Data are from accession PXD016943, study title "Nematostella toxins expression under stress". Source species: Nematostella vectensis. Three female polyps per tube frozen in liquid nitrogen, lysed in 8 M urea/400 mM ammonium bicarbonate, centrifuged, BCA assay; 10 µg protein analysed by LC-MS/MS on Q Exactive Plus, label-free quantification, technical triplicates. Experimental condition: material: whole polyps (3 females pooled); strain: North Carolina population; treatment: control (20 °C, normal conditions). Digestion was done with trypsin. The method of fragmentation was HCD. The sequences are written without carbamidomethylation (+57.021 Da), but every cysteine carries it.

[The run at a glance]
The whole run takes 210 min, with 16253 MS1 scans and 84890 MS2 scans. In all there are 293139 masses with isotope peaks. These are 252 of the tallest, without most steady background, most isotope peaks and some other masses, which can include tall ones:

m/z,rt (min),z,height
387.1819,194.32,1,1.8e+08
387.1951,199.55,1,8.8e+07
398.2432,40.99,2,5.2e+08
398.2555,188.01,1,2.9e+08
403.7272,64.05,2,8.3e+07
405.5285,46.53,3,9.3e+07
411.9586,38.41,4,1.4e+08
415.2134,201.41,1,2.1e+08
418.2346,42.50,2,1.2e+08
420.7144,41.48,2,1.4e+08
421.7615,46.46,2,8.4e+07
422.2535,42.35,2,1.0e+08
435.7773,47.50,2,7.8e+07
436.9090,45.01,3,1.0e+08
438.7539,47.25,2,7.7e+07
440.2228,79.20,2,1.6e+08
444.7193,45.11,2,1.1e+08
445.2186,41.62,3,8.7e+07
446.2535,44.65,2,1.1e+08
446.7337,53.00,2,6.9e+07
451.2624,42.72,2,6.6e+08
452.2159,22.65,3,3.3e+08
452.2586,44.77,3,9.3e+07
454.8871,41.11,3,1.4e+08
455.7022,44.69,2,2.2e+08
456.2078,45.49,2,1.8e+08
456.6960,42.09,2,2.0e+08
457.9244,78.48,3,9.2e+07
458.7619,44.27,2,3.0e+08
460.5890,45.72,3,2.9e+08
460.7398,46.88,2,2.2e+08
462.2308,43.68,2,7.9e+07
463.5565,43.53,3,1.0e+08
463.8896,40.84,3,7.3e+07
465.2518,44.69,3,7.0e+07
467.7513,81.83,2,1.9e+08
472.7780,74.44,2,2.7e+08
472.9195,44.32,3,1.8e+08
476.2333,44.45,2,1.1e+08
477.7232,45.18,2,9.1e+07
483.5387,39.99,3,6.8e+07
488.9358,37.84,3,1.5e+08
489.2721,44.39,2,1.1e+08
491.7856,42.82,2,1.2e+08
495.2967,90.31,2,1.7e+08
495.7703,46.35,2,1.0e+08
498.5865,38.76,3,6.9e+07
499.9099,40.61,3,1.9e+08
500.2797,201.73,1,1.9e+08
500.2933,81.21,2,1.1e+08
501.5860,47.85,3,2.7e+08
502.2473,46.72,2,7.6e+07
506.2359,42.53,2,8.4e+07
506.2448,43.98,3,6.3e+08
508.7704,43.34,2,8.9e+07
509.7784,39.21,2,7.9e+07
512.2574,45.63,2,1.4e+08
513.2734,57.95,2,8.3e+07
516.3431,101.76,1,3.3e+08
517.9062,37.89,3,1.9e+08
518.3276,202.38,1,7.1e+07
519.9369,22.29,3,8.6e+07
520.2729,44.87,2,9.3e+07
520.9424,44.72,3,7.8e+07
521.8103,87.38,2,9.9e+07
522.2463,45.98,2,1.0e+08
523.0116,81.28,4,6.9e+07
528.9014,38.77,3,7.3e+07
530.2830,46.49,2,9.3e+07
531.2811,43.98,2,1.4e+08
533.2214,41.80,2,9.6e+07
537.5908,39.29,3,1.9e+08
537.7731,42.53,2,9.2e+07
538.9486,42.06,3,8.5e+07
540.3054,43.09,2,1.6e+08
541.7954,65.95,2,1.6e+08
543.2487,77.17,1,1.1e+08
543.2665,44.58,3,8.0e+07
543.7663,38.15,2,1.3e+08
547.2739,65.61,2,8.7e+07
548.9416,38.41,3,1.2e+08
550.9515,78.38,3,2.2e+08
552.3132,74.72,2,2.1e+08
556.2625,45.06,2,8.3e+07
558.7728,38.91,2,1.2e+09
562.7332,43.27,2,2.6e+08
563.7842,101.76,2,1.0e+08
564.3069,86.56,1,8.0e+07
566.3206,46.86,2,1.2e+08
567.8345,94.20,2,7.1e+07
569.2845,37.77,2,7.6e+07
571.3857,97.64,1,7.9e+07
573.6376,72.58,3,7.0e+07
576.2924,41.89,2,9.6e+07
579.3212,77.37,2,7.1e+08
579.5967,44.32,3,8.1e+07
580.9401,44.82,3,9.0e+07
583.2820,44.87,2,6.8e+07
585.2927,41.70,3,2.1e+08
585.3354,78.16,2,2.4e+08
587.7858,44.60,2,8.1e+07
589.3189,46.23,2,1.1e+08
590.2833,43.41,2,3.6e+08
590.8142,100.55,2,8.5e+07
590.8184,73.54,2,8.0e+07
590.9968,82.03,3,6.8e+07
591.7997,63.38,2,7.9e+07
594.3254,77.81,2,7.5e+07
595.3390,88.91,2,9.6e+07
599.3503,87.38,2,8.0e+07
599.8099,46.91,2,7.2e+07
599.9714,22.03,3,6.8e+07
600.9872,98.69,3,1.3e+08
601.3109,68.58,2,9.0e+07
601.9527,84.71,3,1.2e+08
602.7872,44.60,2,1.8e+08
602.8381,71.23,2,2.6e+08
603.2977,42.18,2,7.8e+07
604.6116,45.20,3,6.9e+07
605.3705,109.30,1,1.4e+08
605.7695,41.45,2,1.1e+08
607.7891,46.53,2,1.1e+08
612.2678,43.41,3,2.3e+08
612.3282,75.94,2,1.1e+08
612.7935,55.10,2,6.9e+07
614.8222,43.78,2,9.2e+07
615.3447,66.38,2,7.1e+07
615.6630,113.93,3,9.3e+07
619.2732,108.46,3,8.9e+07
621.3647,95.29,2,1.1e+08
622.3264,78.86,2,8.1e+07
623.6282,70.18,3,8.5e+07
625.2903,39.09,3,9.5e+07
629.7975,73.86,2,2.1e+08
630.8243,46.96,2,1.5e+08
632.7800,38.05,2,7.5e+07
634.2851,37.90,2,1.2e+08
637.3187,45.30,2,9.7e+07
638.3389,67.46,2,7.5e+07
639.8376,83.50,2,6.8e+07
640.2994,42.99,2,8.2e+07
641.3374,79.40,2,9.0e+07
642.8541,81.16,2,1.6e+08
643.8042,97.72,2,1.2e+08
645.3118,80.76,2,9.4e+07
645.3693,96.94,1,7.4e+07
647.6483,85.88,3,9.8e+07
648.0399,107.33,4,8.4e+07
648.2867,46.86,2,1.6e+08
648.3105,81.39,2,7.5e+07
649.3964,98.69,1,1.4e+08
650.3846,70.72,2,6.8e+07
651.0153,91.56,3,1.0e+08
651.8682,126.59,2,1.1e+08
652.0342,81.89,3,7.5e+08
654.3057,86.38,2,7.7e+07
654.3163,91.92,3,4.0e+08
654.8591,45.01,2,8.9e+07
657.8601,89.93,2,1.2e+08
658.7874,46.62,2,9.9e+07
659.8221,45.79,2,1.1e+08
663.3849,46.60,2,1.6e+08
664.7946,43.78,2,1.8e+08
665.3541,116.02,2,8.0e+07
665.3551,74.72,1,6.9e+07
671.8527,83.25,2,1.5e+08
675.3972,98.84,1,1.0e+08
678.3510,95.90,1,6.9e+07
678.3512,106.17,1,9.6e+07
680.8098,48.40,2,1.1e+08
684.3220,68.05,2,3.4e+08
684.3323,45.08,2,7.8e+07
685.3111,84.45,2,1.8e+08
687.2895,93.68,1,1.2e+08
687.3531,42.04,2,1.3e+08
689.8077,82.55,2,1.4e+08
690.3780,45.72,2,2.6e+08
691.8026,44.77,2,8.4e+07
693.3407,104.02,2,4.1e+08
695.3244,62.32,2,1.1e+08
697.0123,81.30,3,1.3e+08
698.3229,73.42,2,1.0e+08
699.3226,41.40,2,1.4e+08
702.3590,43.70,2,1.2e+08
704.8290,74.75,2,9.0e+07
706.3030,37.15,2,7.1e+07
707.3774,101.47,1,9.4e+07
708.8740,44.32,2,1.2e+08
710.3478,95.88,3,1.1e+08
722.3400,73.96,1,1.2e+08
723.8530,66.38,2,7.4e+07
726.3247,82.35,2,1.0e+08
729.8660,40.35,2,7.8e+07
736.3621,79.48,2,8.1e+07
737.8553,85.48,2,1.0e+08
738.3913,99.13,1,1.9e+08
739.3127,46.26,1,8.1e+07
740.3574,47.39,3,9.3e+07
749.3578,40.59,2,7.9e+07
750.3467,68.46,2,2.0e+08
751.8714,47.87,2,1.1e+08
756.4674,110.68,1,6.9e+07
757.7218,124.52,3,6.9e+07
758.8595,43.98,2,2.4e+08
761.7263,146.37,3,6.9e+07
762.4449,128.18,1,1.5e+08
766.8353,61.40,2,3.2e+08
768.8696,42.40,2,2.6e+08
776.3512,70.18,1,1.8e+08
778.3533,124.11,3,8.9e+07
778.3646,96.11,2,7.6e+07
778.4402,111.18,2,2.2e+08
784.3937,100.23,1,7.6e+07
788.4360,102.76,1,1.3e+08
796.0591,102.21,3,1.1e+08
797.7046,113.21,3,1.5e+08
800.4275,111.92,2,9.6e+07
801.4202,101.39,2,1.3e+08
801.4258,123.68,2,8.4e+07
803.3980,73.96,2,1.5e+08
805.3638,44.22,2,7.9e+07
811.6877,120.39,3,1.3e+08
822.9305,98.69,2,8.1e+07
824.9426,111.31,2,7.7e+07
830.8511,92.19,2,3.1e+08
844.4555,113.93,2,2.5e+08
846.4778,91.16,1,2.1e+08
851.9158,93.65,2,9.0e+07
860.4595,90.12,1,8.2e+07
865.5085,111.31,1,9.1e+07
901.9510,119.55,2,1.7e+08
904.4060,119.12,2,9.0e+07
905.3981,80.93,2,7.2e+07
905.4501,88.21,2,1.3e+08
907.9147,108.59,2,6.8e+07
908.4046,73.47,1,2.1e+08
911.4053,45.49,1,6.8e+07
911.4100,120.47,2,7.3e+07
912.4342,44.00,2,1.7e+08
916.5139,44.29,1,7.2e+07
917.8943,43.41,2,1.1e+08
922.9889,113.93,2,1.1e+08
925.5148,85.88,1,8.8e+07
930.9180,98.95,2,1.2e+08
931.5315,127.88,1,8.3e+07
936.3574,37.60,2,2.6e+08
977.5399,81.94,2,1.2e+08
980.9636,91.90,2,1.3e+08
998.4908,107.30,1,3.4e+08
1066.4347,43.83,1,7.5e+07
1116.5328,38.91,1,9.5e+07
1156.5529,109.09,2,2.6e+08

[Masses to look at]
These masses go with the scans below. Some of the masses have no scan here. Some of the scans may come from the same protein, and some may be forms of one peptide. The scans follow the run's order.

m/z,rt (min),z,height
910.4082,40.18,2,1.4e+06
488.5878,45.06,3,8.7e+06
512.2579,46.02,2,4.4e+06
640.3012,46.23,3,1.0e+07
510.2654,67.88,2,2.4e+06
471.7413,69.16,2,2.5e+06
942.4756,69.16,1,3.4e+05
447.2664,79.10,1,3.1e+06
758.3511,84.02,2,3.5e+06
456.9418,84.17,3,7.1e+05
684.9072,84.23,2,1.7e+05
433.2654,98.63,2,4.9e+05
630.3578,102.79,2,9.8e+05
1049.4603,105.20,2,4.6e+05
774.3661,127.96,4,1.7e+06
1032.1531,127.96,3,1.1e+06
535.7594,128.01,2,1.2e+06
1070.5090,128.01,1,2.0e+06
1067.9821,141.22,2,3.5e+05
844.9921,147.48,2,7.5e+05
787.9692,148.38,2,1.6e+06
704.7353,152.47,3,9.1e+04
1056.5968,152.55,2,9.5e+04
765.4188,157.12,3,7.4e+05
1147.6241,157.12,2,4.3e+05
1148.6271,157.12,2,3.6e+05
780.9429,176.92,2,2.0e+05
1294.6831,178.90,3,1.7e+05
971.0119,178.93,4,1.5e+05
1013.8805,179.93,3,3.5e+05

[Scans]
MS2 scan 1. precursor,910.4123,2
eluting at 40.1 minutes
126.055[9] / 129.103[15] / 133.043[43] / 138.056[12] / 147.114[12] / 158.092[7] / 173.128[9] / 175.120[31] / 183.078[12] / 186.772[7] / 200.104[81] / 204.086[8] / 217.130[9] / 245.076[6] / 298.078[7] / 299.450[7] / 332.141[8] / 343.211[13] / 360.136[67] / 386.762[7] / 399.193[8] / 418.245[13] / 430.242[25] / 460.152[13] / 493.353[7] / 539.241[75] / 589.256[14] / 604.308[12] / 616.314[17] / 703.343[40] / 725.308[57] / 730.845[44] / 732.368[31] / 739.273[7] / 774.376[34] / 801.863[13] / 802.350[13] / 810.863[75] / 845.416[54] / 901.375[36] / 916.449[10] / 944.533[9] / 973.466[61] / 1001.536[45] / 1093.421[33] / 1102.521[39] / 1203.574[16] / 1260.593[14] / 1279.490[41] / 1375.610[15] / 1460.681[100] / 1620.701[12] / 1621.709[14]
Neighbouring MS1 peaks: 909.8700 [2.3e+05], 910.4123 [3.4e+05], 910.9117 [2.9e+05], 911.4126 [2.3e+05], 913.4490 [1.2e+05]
Potential peptides:
  VTDEDGTEGAAASGESPAR (very high)
Protein: cGMP-dependent protein kinase interacting domain-containing protein (NEMVEDRAFT_v1g241439, A7RXW0)
Labelled peaks: 175.120 is y1 | 343.211 is y3 | 430.242 is y4 | 616.314 is y6 | 703.343 is y7 | 774.376 is y8 | 845.416 is y9 | 916.449 is y10 | 973.466 is y11 | 1102.521 is y12 | 1203.574 is y13 | 1260.593 is y14 | 1375.610 is y15 | 158.092 is y1-NH3 | 173.128 is a2 | 200.104 is int(GAA)

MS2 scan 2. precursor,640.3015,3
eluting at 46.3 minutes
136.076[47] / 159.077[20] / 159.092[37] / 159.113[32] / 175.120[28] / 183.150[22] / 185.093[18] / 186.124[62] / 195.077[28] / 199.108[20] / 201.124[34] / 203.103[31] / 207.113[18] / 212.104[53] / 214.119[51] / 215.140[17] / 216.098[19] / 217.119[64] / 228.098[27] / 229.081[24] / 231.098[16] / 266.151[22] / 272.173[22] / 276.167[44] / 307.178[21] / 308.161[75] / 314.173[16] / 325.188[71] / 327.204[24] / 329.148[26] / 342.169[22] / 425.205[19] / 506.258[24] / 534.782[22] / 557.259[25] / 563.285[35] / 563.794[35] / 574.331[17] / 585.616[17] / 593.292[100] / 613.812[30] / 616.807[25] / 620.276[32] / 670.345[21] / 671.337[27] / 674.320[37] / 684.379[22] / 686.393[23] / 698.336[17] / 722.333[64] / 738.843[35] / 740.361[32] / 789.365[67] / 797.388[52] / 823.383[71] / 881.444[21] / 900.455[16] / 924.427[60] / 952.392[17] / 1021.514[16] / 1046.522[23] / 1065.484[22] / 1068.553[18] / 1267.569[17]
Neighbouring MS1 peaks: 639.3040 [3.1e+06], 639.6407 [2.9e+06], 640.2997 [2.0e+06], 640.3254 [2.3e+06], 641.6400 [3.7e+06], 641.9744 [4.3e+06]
Potential peptides:
  (+42.01)-ADLTEDGYTAEHSSKPR (very high)
Protein: cGMP-dependent protein kinase interacting domain-containing protein (NEMVEDRAFT_v1g241439, A7RXW0)
Labelled peaks: 175.120 is y1 | 272.173 is y2 | 574.331 is y5 | 616.807 is y11++ | 674.320 is y12++ | 738.843 is y13++ | 789.365 is y14++ | 229.081 is b2 | 342.169 is b3 | 425.205 is b4-H2O | 314.173 is a3 | 136.076 is Y immonium
Probably co-isolated: NPLPTKDDITTESTETR [z=3] - 212.104 is b2 | 276.167 is y2 | 325.188 is b3 | 506.258 is y4 | 593.292 is y5 | 722.333 is y6 | 823.383 is y7 | 881.444 is b8 | 924.427 is y8 | 1267.569 is y11

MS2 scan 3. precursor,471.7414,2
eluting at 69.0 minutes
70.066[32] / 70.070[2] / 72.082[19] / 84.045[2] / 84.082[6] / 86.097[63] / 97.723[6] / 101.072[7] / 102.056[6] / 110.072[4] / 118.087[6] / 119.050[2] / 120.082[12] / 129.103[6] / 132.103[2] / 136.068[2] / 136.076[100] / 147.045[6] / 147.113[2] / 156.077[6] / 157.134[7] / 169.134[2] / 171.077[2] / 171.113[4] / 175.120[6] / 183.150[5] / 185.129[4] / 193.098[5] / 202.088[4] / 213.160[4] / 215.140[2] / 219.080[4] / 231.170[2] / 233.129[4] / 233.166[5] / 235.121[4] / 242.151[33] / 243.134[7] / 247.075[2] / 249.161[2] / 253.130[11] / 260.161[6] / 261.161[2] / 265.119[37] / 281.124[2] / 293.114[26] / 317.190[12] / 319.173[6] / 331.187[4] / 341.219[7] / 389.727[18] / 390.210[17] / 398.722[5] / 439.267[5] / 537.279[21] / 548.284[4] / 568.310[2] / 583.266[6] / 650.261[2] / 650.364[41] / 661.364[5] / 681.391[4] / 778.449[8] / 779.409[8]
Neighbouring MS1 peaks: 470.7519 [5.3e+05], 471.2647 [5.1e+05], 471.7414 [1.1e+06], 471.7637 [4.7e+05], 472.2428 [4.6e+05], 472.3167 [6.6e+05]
Potential peptides:
  YELFAGSR (very high)
Protein: Reticulocalbin-3 (NEMVEDRAFT_v1g138173, A7SYP9)
Labelled peaks: 175.120 is y1 | 319.173 is y3 | 390.210 is y4 | 537.279 is y5 | 650.364 is y6 | 779.409 is y7 | 293.114 is b2 | 265.119 is a2 | 215.140 is int(EL-CO) | 233.166 is int(LF-CO) | 243.134 is int(EL) | 261.161 is int(LF) | 84.045 is E-H2O immonium | 86.097 is L/I immonium | 102.056 is E immonium | 120.082 is F immonium | 136.076 is Y immonium

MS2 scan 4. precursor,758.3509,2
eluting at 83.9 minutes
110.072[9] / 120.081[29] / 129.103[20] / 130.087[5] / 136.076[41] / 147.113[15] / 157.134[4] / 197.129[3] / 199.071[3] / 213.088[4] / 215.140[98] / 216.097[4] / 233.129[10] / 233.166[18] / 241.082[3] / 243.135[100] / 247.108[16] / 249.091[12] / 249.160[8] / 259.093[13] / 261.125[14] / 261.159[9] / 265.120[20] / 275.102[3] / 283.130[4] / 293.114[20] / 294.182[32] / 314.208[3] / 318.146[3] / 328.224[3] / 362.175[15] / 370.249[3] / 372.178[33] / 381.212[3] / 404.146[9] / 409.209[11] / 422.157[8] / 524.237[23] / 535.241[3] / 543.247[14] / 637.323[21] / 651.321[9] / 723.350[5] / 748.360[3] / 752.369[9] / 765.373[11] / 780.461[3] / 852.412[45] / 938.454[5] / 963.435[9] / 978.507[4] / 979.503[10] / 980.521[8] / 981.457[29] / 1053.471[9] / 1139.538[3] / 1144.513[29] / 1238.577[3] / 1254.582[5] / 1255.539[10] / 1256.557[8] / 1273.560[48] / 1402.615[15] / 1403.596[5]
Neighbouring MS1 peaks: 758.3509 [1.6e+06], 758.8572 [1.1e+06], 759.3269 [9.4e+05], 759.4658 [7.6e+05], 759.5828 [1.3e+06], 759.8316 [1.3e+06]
Potential peptides:
  IEEYESQIDDFK (very high)
Protein: cGMP-dependent protein kinase interacting domain-containing protein (NEMVEDRAFT_v1g241439, A7RXW0)
Labelled peaks: 147.113 is y1 | 294.182 is y2 | 409.209 is y3 | 524.237 is y4 | 637.323 is y5 | 852.412 is y7 | 981.457 is y8 | 1144.513 is y9 | 1273.560 is y10 | 1402.615 is y11 | 243.135 is b2 | 372.178 is b3 | 535.241 is b4 | 129.103 is y1-H2O | 130.087 is y1-NH3 | 748.360 is y6-NH3 | 215.140 is a2 | 216.097 is int(SQ) | 241.082 is int(EE-H2O) | 259.093 is int(EE) | 265.120 is int(EY-CO) | 275.102 is int(EY-H2O) | 293.114 is int(EY) | 404.146 is int(EEY-H2O) | 422.157 is int(EEY) | 120.081 is F immonium | 136.076 is Y immonium
Probably co-isolated: SDNFDWTYQQGR [z=2] - 651.321 is y5 | 752.369 is y6 | 938.454 is y7 | 1053.471 is y8

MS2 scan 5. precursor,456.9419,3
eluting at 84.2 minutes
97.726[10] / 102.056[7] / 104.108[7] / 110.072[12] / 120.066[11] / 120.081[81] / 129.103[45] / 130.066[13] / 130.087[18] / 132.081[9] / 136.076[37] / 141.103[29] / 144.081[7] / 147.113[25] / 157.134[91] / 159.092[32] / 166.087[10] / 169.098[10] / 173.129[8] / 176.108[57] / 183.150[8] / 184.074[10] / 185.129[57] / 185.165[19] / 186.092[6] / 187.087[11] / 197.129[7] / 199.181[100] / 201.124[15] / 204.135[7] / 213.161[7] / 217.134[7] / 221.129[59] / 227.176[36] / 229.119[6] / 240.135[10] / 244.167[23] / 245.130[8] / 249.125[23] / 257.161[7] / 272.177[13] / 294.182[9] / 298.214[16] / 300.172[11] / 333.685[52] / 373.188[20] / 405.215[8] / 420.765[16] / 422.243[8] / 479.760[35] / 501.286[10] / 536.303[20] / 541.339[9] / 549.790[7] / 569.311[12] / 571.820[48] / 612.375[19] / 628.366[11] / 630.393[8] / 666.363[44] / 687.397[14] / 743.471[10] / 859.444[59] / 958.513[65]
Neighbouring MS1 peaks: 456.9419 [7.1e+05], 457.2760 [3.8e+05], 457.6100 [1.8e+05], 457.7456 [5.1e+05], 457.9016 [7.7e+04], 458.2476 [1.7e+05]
Potential peptides:
  ILAIVGDRPTWK (very high)
Protein: Thioredoxin domain-containing protein 17 (NEMVEDRAFT_v1g165587, A7S2D0)
Labelled peaks: 147.113 is y1 | 687.397 is y5 | 859.444 is y7 | 958.513 is y8 | 479.760 is y8++ | 536.303 is y9++ | 571.820 is y10++ | 628.366 is y11++ | 227.176 is b2 | 298.214 is b3 | 129.103 is y1-H2O | 130.087 is y1-NH3 | 199.181 is a2 | 159.092 is W immonium

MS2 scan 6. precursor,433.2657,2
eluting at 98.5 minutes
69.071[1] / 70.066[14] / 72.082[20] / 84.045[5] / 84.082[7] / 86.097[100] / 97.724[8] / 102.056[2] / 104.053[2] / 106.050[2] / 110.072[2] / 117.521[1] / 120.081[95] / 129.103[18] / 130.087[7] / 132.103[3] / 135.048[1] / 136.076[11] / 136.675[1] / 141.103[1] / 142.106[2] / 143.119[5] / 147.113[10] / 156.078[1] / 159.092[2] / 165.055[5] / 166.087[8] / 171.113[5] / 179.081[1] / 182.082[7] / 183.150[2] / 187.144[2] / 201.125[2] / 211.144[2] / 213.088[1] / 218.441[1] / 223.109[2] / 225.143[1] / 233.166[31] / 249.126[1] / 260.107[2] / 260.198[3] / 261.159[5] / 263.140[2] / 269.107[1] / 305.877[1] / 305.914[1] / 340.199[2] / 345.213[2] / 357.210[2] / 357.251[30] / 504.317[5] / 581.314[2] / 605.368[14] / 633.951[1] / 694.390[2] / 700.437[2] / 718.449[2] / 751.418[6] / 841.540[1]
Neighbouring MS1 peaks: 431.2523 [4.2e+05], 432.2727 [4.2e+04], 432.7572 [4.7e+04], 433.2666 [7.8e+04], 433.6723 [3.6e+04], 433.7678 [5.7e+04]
Potential peptides:
  FLTFPLK (very high)
Protein: non-specific serine/threonine protein kinase (NEMVEDRAFT_v1g130600, A7ST31)
Labelled peaks: 147.113 is y1 | 260.198 is y2 | 357.251 is y3 | 504.317 is y4 | 605.368 is y5 | 718.449 is y6 | 261.159 is b2 | 129.103 is y1-H2O | 130.087 is y1-NH3 | 700.437 is y6-H2O | 233.166 is a2 | 183.150 is int(PL-CO) | 211.144 is int(PL) | 70.066 is P immonium | 84.082 is K-NH3 immonium | 86.097 is L/I immonium | 120.081 is F immonium

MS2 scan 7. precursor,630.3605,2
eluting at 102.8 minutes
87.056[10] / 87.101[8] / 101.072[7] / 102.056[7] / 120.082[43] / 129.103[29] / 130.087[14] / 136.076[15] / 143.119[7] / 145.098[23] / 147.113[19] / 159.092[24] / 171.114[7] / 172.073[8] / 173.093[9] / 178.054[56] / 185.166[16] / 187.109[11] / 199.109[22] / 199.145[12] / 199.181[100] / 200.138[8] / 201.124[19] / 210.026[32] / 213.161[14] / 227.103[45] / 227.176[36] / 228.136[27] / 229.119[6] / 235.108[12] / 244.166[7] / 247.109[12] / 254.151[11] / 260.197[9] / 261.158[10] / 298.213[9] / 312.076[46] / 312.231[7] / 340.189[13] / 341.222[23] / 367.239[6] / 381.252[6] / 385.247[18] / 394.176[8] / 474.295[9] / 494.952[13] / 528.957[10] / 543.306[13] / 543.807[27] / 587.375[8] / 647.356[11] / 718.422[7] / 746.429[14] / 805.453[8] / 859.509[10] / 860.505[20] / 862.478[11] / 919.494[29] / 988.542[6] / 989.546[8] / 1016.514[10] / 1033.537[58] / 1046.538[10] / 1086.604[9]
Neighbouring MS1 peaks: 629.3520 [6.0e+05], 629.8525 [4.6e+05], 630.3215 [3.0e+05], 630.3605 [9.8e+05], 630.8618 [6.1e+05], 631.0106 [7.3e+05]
Potential peptides:
  LLNGGSMLDVIK (very high)
Protein: non-specific serine/threonine protein kinase (NEMVEDRAFT_v1g130600, A7ST31)
Labelled peaks: 147.113 is y1 | 260.197 is y2 | 474.295 is y4 | 587.375 is y5 | 718.422 is y6 | 805.453 is y7 | 862.478 is y8 | 919.494 is y9 | 1033.537 is y10 | 227.176 is b2 | 341.222 is b3 | 129.103 is y1-H2O | 130.087 is y1-NH3 | 1016.514 is y10-NH3 | 199.181 is a2 | 87.056 is N immonium

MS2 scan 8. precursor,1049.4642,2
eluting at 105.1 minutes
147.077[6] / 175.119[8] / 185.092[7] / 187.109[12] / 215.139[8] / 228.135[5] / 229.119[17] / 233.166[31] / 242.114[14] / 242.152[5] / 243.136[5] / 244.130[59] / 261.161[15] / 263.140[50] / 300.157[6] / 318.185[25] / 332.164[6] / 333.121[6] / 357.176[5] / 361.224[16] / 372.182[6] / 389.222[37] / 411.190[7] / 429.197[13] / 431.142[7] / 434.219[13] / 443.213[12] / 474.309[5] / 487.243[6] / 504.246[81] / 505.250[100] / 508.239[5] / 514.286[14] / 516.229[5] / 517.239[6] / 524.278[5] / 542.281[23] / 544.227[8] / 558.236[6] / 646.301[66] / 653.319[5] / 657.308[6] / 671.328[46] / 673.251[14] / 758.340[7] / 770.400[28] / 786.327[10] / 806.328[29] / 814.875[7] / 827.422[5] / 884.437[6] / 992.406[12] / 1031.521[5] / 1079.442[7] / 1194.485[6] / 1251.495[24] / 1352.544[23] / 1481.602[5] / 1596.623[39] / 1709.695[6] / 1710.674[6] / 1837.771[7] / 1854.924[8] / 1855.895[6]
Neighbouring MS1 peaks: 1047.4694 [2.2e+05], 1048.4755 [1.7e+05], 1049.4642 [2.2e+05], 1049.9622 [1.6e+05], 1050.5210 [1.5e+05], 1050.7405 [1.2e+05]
Potential peptides:
  FIGAIDETGDSWCPDCVR (very high)
Protein: Thioredoxin domain-containing protein 17 (NEMVEDRAFT_v1g165587, A7S2D0)
Labelled peaks: 175.119 is y1 | 434.219 is y3 | 646.301 is y5 | 806.328 is y6 | 992.406 is y7 | 1079.442 is y8 | 1194.485 is y9 | 1251.495 is y10 | 1352.544 is y11 | 1481.602 is y12 | 1596.623 is y13 | 1709.695 is y14 | 1837.771 is y16 | 261.161 is b2 | 318.185 is b3 | 389.222 is b4 | 233.166 is a2 | 361.224 is a4 | 242.152 is int(IGA) | 300.157 is int(AID) | 357.176 is int(GAID) | 429.197 is int(AIDE)

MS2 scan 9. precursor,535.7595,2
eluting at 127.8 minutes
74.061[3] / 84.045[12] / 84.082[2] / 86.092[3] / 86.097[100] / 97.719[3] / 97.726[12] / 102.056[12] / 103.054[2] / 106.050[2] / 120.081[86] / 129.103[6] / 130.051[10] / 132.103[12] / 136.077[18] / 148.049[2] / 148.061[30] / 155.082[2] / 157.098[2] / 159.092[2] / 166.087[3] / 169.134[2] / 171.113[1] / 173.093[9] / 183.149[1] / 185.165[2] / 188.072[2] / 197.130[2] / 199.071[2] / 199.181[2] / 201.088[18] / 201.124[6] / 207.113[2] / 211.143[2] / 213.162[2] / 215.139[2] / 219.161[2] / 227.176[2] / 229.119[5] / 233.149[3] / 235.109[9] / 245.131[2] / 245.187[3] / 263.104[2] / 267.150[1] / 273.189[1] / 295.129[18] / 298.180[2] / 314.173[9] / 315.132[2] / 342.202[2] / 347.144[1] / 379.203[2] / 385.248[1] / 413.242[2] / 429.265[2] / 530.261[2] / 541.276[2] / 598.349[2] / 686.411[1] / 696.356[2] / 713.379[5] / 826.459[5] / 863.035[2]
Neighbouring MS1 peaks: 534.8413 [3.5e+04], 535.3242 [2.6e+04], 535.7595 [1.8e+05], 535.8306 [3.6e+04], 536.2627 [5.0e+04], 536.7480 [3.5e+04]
Potential peptides:
  AELVESFFE (high)
Protein: Thioredoxin domain-containing protein 17 (NEMVEDRAFT_v1g165587, A7S2D0)
Labelled peaks: 148.061 is y1 | 295.129 is y2 | 201.088 is b2 | 314.173 is b3 | 413.242 is b4 | 130.051 is y1-H2O | 173.093 is a2 | 385.248 is a4 | 185.165 is int(LV-CO) | 201.124 is int(VE-CO) | 207.113 is int(SF-CO) | 213.162 is int(LV) | 229.119 is int(VE) | 235.109 is int(SF) | 342.202 is int(ELV) | 84.045 is E-H2O immonium | 86.097 is L/I immonium | 102.056 is E immonium | 120.081 is F immonium

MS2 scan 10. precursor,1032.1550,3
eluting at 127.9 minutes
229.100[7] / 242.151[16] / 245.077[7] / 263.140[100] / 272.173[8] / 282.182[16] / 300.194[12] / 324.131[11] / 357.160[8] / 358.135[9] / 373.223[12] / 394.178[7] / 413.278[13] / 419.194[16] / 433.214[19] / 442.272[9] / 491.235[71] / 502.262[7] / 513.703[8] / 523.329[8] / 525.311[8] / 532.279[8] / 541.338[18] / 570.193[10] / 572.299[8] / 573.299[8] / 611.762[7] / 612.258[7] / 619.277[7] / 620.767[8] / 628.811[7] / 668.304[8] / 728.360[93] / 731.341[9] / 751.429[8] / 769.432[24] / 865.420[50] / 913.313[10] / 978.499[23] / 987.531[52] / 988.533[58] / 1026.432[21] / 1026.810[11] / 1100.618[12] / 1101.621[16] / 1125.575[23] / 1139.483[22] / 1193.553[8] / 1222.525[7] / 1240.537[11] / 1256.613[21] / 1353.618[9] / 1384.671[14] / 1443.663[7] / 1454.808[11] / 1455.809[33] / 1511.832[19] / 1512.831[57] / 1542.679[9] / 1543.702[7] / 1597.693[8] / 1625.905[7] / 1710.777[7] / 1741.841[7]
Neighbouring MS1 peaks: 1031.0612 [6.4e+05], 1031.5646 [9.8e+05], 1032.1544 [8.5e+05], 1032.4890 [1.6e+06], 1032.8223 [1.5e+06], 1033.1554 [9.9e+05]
Potential peptides:
  HADMDNDNLLTIDELQMFIHPEETPR (very high)
Protein: Reticulocalbin-3 (NEMVEDRAFT_v1g138173, A7SYP9)
Labelled peaks: 272.173 is y2 | 373.223 is y3 | 502.262 is y4 | 728.360 is y6 | 865.420 is y7 | 433.214 is y7++ | 978.499 is y8 | 1125.575 is y9 | 1256.613 is y10 | 628.811 is y10++ | 1384.671 is y11 | 1741.841 is y14 | 1443.663 is y24++ | 324.131 is b3 | 570.193 is b5 | 913.313 is b8 | 513.703 is b9++ | 1139.483 is b10 | 1240.537 is b11 | 620.767 is b11++ | 1353.618 is b12 | 1597.693 is b14 | 1710.777 is b15 | 1222.525 is b11-H2O | 611.762 is b11-H2O++ | 612.258 is b11-NH3++ | 668.304 is b12-H2O++

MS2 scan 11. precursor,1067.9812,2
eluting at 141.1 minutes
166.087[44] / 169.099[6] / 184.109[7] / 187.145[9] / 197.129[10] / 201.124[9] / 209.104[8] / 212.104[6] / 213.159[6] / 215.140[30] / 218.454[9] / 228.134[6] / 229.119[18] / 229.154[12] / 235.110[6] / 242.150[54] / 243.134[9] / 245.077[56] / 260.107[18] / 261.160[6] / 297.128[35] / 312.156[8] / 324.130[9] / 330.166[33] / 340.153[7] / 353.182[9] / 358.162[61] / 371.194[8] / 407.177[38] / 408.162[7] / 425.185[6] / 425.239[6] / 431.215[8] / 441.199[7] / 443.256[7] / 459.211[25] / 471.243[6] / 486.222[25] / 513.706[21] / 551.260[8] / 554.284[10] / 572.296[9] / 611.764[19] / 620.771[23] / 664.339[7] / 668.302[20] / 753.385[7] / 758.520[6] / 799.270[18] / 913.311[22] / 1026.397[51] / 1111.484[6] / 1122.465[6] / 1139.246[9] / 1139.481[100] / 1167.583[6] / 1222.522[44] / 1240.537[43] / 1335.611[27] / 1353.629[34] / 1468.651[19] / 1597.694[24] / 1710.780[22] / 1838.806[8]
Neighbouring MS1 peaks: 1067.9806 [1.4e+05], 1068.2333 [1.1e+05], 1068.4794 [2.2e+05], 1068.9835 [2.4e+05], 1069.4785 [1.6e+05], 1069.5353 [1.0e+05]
Compared with scan 10, the neutral mass is about 959.50 Da lighter. Recurring here: that scan's b8, b9++, b10, b11, b11++, b12, b14 and b15. Shifted by that mass: that scan's y11 to 425.185 (y3 here).
Potential peptides:
  HADMDNDNLLTIDELQMF (very high)
Protein: Reticulocalbin-3 (NEMVEDRAFT_v1g138173, A7SYP9)
Labelled peaks: 166.087 is y1 | 297.128 is y2 | 425.185 is y3 | 209.104 is b2 | 324.130 is b3 | 799.270 is b7 | 913.311 is b8 | 1026.397 is b9 | 513.706 is b9++ | 1139.481 is b10 | 1240.537 is b11 | 620.771 is b11++ | 1353.629 is b12 | 1468.651 is b13 | 1597.694 is b14 | 1710.780 is b15 | 1838.806 is b16 | 407.177 is y3-H2O | 408.162 is y3-NH3 | 1122.465 is b10-NH3 | 1222.522 is b11-H2O | 611.764 is b11-H2O++ | 1335.611 is b12-H2O | 668.302 is b12-H2O++ | 1111.484 is a10 | 187.145 is int(LT-CO) | 197.129 is int(LT-H2O) | 201.124 is int(ID-CO) | 215.140 is int(LT) | 228.134 is int(NL) | 229.119 is int(ID) | 242.150 is int(LQ) | 243.134 is int(EL) | 245.077 is int(DE) | 260.107 is int(QM) | 312.156 is int(TID-H2O) | 330.166 is int(TID) | 340.153 is int(IDE-H2O) | 353.182 is int(ELQ-H2O) | 358.162 is int(IDE) | 371.194 is int(ELQ) | 443.256 is int(LTID) | 459.211 is int(TIDE) | 471.243 is int(IDEL) | 486.222 is int(DELQ)

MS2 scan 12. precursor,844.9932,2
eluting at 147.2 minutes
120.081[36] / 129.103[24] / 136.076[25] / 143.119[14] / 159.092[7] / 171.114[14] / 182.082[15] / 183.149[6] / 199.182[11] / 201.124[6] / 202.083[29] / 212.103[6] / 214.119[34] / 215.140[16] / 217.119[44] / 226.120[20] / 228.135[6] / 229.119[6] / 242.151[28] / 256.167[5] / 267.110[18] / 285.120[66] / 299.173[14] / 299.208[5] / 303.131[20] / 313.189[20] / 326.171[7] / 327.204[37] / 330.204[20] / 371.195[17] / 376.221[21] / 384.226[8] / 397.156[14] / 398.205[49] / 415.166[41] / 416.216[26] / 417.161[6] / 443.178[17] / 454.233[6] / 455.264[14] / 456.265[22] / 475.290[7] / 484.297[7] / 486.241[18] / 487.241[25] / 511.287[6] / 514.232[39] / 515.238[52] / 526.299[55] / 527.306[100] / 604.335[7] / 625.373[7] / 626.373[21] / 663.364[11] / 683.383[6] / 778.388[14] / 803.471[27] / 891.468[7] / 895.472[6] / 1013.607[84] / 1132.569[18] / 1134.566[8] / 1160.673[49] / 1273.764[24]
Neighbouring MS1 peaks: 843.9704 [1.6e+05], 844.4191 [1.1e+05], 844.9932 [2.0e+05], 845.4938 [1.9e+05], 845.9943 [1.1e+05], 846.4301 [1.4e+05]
Potential peptides:
  NSTIIFPLPIDFIAK (high)
Protein: Band 7 domain-containing protein (NEMVEDRAFT_v1g98373, A7RZ14)
Labelled peaks: 803.471 is y7 | 1013.607 is y9 | 1160.673 is y10 | 1273.764 is y11 | 202.083 is b2 | 303.131 is b3 | 416.216 is b4 | 129.103 is y1-H2O | 201.124 is y2-NH3 | 285.120 is b3-H2O | 398.205 is b4-H2O | 511.287 is b5-H2O | 326.171 is int(PID) | 455.264 is int(FPLP) | 475.290 is int(TIIF) | 683.383 is int(PLPIDF) | 120.081 is F immonium

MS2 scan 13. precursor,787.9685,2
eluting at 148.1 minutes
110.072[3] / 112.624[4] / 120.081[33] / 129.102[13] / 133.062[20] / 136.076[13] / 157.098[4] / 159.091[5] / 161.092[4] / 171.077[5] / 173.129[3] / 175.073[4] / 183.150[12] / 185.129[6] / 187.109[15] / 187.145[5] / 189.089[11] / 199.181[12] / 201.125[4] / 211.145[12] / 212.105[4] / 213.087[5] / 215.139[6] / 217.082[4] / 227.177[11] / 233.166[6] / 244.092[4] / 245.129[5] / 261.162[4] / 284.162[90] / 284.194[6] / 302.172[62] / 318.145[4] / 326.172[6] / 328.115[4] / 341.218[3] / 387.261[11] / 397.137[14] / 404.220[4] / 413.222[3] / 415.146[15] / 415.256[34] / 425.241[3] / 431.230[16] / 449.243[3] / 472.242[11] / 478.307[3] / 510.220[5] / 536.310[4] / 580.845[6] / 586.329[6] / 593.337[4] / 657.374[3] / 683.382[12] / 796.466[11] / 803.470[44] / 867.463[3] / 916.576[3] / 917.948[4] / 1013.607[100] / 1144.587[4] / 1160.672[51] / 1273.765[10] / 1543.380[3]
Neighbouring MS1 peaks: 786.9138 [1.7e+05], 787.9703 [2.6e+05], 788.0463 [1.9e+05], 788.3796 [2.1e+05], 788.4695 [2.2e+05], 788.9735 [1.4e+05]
Relative to scan 12, this peptide measures about 114.05 Da lighter. Recurring here: scan 12's y7, y9, y10 and y11. Moved by the same mass: scan 12's b4 to 302.172 (b3 here).
Potential peptides:
  STIIFPLPIDFIAK (very high)
Protein: Band 7 domain-containing protein (NEMVEDRAFT_v1g98373, A7RZ14)
Labelled peaks: 478.307 is y4 | 593.337 is y5 | 803.470 is y7 | 1013.607 is y9 | 1160.672 is y10 | 580.845 is y10++ | 1273.765 is y11 | 189.089 is b2 | 302.172 is b3 | 415.256 is b4 | 129.102 is y1-H2O | 201.125 is y2-NH3 | 171.077 is b2-H2O | 284.162 is b3-H2O | 161.092 is a2 | 387.261 is a4 | 183.150 is int(PL-CO) | 185.129 is int(IA) | 187.145 is int(TI-CO) | 199.181 is int(II-CO) | 211.145 is int(PL) | 215.139 is int(TI) | 227.177 is int(II) | 233.166 is int(IF-CO) | 245.129 is int(FP) | 261.162 is int(IF) | 326.172 is int(PID) | 536.310 is int(PLPID) | 586.329 is int(PIDFI) | 683.382 is int(PLPIDF) | 120.081 is F immonium

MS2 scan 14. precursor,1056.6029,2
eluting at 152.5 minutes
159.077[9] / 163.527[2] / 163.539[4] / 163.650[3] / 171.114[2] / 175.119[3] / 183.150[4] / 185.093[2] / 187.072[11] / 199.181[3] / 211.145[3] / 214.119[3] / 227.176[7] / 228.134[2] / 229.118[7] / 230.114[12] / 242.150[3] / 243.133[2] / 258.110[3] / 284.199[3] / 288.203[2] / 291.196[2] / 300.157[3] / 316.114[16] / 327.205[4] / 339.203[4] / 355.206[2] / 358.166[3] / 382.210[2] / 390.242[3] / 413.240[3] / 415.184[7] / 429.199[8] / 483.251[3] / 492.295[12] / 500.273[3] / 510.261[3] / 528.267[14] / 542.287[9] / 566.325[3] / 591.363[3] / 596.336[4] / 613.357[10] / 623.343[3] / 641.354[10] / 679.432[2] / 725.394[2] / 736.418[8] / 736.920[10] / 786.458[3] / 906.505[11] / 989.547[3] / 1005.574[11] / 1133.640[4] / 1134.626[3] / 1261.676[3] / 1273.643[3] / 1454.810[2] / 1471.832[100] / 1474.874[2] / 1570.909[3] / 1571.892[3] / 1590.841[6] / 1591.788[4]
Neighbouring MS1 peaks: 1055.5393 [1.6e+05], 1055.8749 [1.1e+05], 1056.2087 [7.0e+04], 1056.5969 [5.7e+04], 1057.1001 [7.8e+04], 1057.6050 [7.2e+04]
Potential peptides:
  LLGEEVPLQQVSDIVGFLR (high)
Protein: Protein farnesyltransferase subunit beta (NEMVEDRAFT_v1g161979, A7RRP9)
Labelled peaks: 175.119 is y1 | 288.203 is y2 | 492.295 is y4 | 591.363 is y5 | 906.505 is y8 | 1005.574 is y9 | 1133.640 is y10 | 1261.676 is y11 | 1471.832 is y13 | 736.418 is y13++ | 1570.909 is y14 | 227.176 is b2 | 284.199 is b3 | 413.240 is b4 | 542.287 is b5 | 641.354 is b6 | 1454.810 is y13-NH3 | 623.343 is b6-H2O | 199.181 is a2 | 613.357 is a6 | 159.077 is int(GE-CO) | 171.114 is int(LG) | 183.150 is int(PL-CO) | 187.072 is int(GE) | 211.145 is int(PL) | 228.134 is int(QV) | 229.118 is int(EV) | 242.150 is int(LQ) | 300.157 is int(LGE) | 316.114 is int(GEE) | 339.203 is int(PLQ) | 415.184 is int(GEEV) | 429.199 is int(LGEE) | 736.920 is y13++ 13C

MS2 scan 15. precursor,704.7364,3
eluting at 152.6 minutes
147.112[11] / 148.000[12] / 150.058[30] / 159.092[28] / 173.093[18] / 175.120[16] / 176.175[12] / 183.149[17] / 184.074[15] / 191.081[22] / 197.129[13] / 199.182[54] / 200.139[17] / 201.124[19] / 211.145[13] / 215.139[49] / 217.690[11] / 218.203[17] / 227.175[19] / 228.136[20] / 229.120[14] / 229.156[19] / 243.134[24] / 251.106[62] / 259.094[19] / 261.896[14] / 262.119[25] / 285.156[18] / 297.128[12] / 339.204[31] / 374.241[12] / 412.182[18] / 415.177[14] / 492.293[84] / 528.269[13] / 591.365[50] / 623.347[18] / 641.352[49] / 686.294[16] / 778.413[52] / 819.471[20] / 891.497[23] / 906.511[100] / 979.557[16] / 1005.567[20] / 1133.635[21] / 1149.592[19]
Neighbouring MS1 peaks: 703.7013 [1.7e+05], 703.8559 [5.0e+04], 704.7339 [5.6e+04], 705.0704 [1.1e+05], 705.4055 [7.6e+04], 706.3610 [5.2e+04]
The same neutral mass as scan 14, at another charge and at about the same time. Recurring here: scan 14's b2, b6, y1, y4, y5, y8, y9 and y10.
Potential peptides:
  LLGEEVPLQQVSDIVGFLR (very high)
Protein: Protein farnesyltransferase subunit beta (NEMVEDRAFT_v1g161979, A7RRP9)
Labelled peaks: 175.120 is y1 | 492.293 is y4 | 591.365 is y5 | 819.471 is y7 | 906.511 is y8 | 1005.567 is y9 | 1133.635 is y10 | 227.175 is b2 | 641.352 is b6 | 979.557 is b9 | 623.347 is b6-H2O | 199.182 is a2 | 339.204 is int(PLQ)

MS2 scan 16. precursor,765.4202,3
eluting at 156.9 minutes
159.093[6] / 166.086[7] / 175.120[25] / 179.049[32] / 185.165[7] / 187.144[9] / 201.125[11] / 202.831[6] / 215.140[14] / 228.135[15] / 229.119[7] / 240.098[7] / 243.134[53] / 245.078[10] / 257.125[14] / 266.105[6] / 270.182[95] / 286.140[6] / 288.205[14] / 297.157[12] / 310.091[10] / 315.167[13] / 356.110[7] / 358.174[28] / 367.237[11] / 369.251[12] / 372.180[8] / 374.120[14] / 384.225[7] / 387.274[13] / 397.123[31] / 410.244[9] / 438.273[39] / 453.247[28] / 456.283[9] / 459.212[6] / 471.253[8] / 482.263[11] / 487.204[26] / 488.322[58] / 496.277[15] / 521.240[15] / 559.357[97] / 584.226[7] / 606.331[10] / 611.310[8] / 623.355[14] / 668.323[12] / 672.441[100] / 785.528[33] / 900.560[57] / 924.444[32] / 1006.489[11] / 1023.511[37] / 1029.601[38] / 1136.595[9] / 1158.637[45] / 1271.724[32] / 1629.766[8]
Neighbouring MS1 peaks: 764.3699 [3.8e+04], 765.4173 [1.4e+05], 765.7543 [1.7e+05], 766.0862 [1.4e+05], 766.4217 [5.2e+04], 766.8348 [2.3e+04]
Potential peptides:
  QQPGLVDEGVLEEDIIATVLR (very high)
Protein: non-specific serine/threonine protein kinase (NEMVEDRAFT_v1g130600, A7ST31)
Labelled peaks: 175.120 is y1 | 288.205 is y2 | 387.274 is y3 | 488.322 is y4 | 559.357 is y5 | 672.441 is y6 | 785.528 is y7 | 900.560 is y8 | 1029.601 is y9 | 1158.637 is y10 | 1271.724 is y11 | 257.125 is b2 | 623.355 is b6 | 924.444 is b9 | 1023.511 is b10 | 1136.595 is b11 | 240.098 is b2-NH3 | 606.331 is b6-NH3 | 1006.489 is b10-NH3 | 201.125 is int(TV) | 215.140 is int(LE-CO) | 229.119 is int(DI) | 243.134 is int(LE) | 245.078 is int(DE) | 270.182 is int(GLV) | 286.140 is int(EGV) | 356.110 is int(EED-H2O) | 367.237 is int(PGLV) | 372.180 is int(LEE) | 374.120 is int(EED) | 482.263 is int(PGLVD) | 487.204 is int(LEED) | 611.310 is int(PGLVDE)

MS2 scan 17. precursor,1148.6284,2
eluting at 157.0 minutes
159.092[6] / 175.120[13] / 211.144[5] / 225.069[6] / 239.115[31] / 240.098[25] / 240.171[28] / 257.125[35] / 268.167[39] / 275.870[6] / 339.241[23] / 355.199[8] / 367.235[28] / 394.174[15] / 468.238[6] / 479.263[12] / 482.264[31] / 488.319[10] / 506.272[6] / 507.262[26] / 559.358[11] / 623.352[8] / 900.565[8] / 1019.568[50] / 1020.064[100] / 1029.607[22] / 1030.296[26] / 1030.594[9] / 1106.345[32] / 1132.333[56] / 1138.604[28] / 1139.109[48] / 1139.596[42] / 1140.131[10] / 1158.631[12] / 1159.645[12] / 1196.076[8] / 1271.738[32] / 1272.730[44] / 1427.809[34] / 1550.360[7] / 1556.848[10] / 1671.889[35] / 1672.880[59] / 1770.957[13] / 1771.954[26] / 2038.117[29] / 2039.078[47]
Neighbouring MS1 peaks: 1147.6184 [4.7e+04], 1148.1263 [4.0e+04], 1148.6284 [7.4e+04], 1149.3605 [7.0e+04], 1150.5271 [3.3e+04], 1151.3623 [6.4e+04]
Potential peptides:
  QQPGLVDEGVLEEDIIATVLR as its M+2 isotope (very high)
Protein: non-specific serine/threonine protein kinase (NEMVEDRAFT_v1g130600, A7ST31)
Labelled peaks: 175.120 is y1 | 488.319 is y4 | 559.358 is y5 | 900.565 is y8 | 1029.607 is y9 | 1158.631 is y10 | 1271.738 is y11 | 1427.809 is y13 | 1556.848 is y14 | 1671.889 is y15 | 1770.957 is y16 | 2038.117 is y19 | 1019.568 is y19++ | 257.125 is b2 | 623.352 is b6 | 239.115 is b2-H2O | 240.098 is b2-NH3 | 394.174 is b4-NH3 | 506.272 is b5-H2O | 507.262 is b5-NH3 | 1138.604 is precursor-H2O++ | 1139.109 is precursor-NH3++ | 268.167 is int(PGL) | 367.235 is int(PGLV) | 482.264 is int(PGLVD) | 1020.064 is y19++ 13C | 1672.880 is y15 13C | 1771.954 is y16 13C

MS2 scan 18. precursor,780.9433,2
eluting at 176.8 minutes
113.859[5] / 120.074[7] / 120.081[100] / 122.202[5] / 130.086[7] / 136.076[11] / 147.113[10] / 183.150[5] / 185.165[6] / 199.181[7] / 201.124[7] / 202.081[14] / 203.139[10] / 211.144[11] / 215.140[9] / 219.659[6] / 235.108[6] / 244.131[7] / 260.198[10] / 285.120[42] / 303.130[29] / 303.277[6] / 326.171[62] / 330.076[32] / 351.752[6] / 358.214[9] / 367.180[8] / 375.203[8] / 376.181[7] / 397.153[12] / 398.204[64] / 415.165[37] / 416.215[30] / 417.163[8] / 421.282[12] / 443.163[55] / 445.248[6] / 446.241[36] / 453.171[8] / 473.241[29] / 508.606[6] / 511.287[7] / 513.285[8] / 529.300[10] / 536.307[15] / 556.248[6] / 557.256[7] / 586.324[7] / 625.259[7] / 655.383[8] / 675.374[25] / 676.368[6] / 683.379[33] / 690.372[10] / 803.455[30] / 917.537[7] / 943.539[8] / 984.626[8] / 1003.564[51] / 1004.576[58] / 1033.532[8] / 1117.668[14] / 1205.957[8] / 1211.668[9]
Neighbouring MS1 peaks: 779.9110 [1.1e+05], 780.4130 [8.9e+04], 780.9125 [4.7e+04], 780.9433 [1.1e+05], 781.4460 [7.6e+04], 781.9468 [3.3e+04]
Compared with scan 12, the neutral mass is about 128.10 Da lighter. The peaks in common include scan 12's b2, b3 and b4. Moved by the same mass: that scan's y7 to 675.374 (y6 here).
Potential peptides:
  NSTIIFPLPIDFIA (very high)
Protein: Band 7 domain-containing protein (NEMVEDRAFT_v1g98373, A7RZ14)
Labelled peaks: 203.139 is y2 | 675.374 is y6 | 202.081 is b2 | 303.130 is b3 | 416.215 is b4 | 529.300 is b5 | 676.368 is b6 | 1211.668 is b11 | 285.120 is b3-H2O | 398.204 is b4-H2O | 511.287 is b5-H2O | 326.171 is int(PID) | 358.214 is int(IFP) | 421.282 is int(PLPI) | 473.241 is int(PIDF) | 536.307 is int(PLPID) | 586.324 is int(PIDFI) | 683.379 is int(PLPIDF) | 120.081 is F immonium

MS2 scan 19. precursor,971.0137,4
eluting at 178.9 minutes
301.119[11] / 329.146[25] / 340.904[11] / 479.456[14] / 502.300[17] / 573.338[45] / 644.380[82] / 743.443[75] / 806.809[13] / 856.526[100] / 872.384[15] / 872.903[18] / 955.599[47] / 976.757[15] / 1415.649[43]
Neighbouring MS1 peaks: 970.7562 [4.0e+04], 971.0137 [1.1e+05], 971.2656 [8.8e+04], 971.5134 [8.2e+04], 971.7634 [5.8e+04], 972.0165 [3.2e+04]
Potential peptides:
  FDFTFGKDTAEGVAQELVSAGLIDGQDLVIVAANLQK as its M+1 isotope (low)
Protein: non-specific serine/threonine protein kinase (NEMVEDRAFT_v1g130600, A7ST31), if the peptide is right
Labelled peaks: 502.300 is y4 | 573.338 is y5 | 644.380 is y6 | 743.443 is y7 | 856.526 is y8 | 955.599 is y9 | 1415.649 is b13 | 329.146 is int(AQE)

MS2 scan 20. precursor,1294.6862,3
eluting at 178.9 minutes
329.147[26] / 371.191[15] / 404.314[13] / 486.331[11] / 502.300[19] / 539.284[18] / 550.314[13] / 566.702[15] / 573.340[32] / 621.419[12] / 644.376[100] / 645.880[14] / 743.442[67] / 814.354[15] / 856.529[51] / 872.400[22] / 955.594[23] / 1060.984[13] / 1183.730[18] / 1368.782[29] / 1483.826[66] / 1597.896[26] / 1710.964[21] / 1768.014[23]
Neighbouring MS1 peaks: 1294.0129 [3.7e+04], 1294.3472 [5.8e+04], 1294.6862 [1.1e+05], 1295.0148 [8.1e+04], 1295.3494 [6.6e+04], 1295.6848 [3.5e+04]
Potential peptides:
  FDFTFGKDTAEGVAQELVSAGLIDGQDLVIVAANLQK as its M+2 isotope (high)
Protein: non-specific serine/threonine protein kinase (NEMVEDRAFT_v1g130600, A7ST31)
Labelled peaks: 502.300 is y4 | 573.340 is y5 | 644.376 is y6 | 743.442 is y7 | 856.529 is y8 | 955.594 is y9 | 1368.782 is y13 | 1483.826 is y14 | 872.400 is b16++ | 329.147 is int(AQE) | 371.191 is int(QEL)

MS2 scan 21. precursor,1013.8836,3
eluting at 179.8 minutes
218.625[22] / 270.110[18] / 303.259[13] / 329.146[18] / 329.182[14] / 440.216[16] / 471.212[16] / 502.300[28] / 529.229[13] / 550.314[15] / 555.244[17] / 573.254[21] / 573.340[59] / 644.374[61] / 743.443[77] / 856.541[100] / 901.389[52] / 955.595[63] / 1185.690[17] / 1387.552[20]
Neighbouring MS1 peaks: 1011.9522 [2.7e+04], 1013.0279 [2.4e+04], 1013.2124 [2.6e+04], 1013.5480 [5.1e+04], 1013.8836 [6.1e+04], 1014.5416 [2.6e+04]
Potential peptides:
  DTAEGVAQELVSAGLIDGQDLVIVAANLQK as its M+2 isotope (high)
Protein: non-specific serine/threonine protein kinase (NEMVEDRAFT_v1g130600, A7ST31)
Labelled peaks: 502.300 is y4 | 573.340 is y5 | 644.374 is y6 | 743.443 is y7 | 955.595 is y9 | 573.254 is b6 | 901.389 is b9 | 270.110 is b3-H2O | 555.244 is b6-H2O | 329.146 is int(AQE) | 329.182 is int(SAGL)

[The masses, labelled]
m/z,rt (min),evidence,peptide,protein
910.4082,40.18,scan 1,VTDEDGTEGAAASGESPAR,cGMP-dependent protein kinase interacting domain-containing protein (A7RXW0)
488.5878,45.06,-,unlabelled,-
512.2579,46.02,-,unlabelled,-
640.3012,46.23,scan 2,(+42.01)-ADLTEDGYTAEHSSKPR,cGMP-dependent protein kinase interacting domain-containing protein (A7RXW0)
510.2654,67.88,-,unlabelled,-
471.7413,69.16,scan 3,YELFAGSR,Reticulocalbin-3 (A7SYP9)
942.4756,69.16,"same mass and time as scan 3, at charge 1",YELFAGSR,Reticulocalbin-3 (A7SYP9)
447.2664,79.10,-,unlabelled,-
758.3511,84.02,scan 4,IEEYESQIDDFK,cGMP-dependent protein kinase interacting domain-containing protein (A7RXW0)
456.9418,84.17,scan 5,ILAIVGDRPTWK,Thioredoxin domain-containing protein 17 (A7S2D0)
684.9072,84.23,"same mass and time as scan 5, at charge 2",ILAIVGDRPTWK,Thioredoxin domain-containing protein 17 (A7S2D0)
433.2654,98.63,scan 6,FLTFPLK,non-specific serine/threonine protein kinase (A7ST31)
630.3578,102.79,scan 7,LLNGGSMLDVIK,non-specific serine/threonine protein kinase (A7ST31)
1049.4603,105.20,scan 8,FIGAIDETGDSWCPDCVR,Thioredoxin domain-containing protein 17 (A7S2D0)
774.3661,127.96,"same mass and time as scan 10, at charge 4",HADMDNDNLLTIDELQMFIHPEETPR,Reticulocalbin-3 (A7SYP9)
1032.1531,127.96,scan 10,HADMDNDNLLTIDELQMFIHPEETPR,Reticulocalbin-3 (A7SYP9)
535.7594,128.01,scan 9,AELVESFFE,Thioredoxin domain-containing protein 17 (A7S2D0)
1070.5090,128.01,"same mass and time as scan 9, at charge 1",AELVESFFE,Thioredoxin domain-containing protein 17 (A7S2D0)
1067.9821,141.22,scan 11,HADMDNDNLLTIDELQMF,Reticulocalbin-3 (A7SYP9)
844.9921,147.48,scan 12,NSTIIFPLPIDFIAK,Band 7 domain-containing protein (A7RZ14)
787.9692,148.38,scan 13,STIIFPLPIDFIAK,Band 7 domain-containing protein (A7RZ14)
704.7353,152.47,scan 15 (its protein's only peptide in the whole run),LLGEEVPLQQVSDIVGFLR,Protein farnesyltransferase subunit beta (A7RRP9) (rests on one peptide)
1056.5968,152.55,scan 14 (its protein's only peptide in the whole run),LLGEEVPLQQVSDIVGFLR,Protein farnesyltransferase subunit beta (A7RRP9) (rests on one peptide)
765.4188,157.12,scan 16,QQPGLVDEGVLEEDIIATVLR,non-specific serine/threonine protein kinase (A7ST31)
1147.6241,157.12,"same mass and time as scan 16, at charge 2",QQPGLVDEGVLEEDIIATVLR,non-specific serine/threonine protein kinase (A7ST31)
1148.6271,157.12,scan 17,QQPGLVDEGVLEEDIIATVLR as its M+2 isotope,non-specific serine/threonine protein kinase (A7ST31)
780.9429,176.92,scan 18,NSTIIFPLPIDFIA,Band 7 domain-containing protein (A7RZ14)
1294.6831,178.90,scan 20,FDFTFGKDTAEGVAQELVSAGLIDGQDLVIVAANLQK as its M+2 isotope,non-specific serine/threonine protein kinase (A7ST31)
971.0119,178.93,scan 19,FDFTFGKDTAEGVAQELVSAGLIDGQDLVIVAANLQK as its M+1 isotope (uncertain),"non-specific serine/threonine protein kinase (A7ST31), if the peptide is right"
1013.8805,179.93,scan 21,DTAEGVAQELVSAGLIDGQDLVIVAANLQK as its M+2 isotope,non-specific serine/threonine protein kinase (A7ST31)

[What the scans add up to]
- Scans 1, 2 and 4: 3 peptides of cGMP-dependent protein kinase interacting domain-containing protein (NEMVEDRAFT_v1g241439, A7RXW0). These scans cover residues 2-18, 91-109 and 212-223 of its 263 residues.
- Scans 3, 10 and 11: 3 peptides of Reticulocalbin-3 (NEMVEDRAFT_v1g138173, A7SYP9). These scans cover residues 118-143 and 250-257 of its 269 residues.
- Scans 5, 8 and 9: 3 peptides of Thioredoxin domain-containing protein 17 (NEMVEDRAFT_v1g165587, A7S2D0). These scans cover residues 32-49, 71-82 and 120-128 of its 128 residues.
- Scans 6, 7, 16, 17, 20 and 21: 5 peptides of non-specific serine/threonine protein kinase (NEMVEDRAFT_v1g130600, A7ST31). These scans cover residues 93-104, 109-129, 432-468 and 478-484 of its 506 residues. Scan 19 may belong here too.
- Scans 12, 13 and 18: 3 peptides of Band 7 domain-containing protein (NEMVEDRAFT_v1g98373, A7RZ14). These scans cover residues 236-250 of its 262 residues.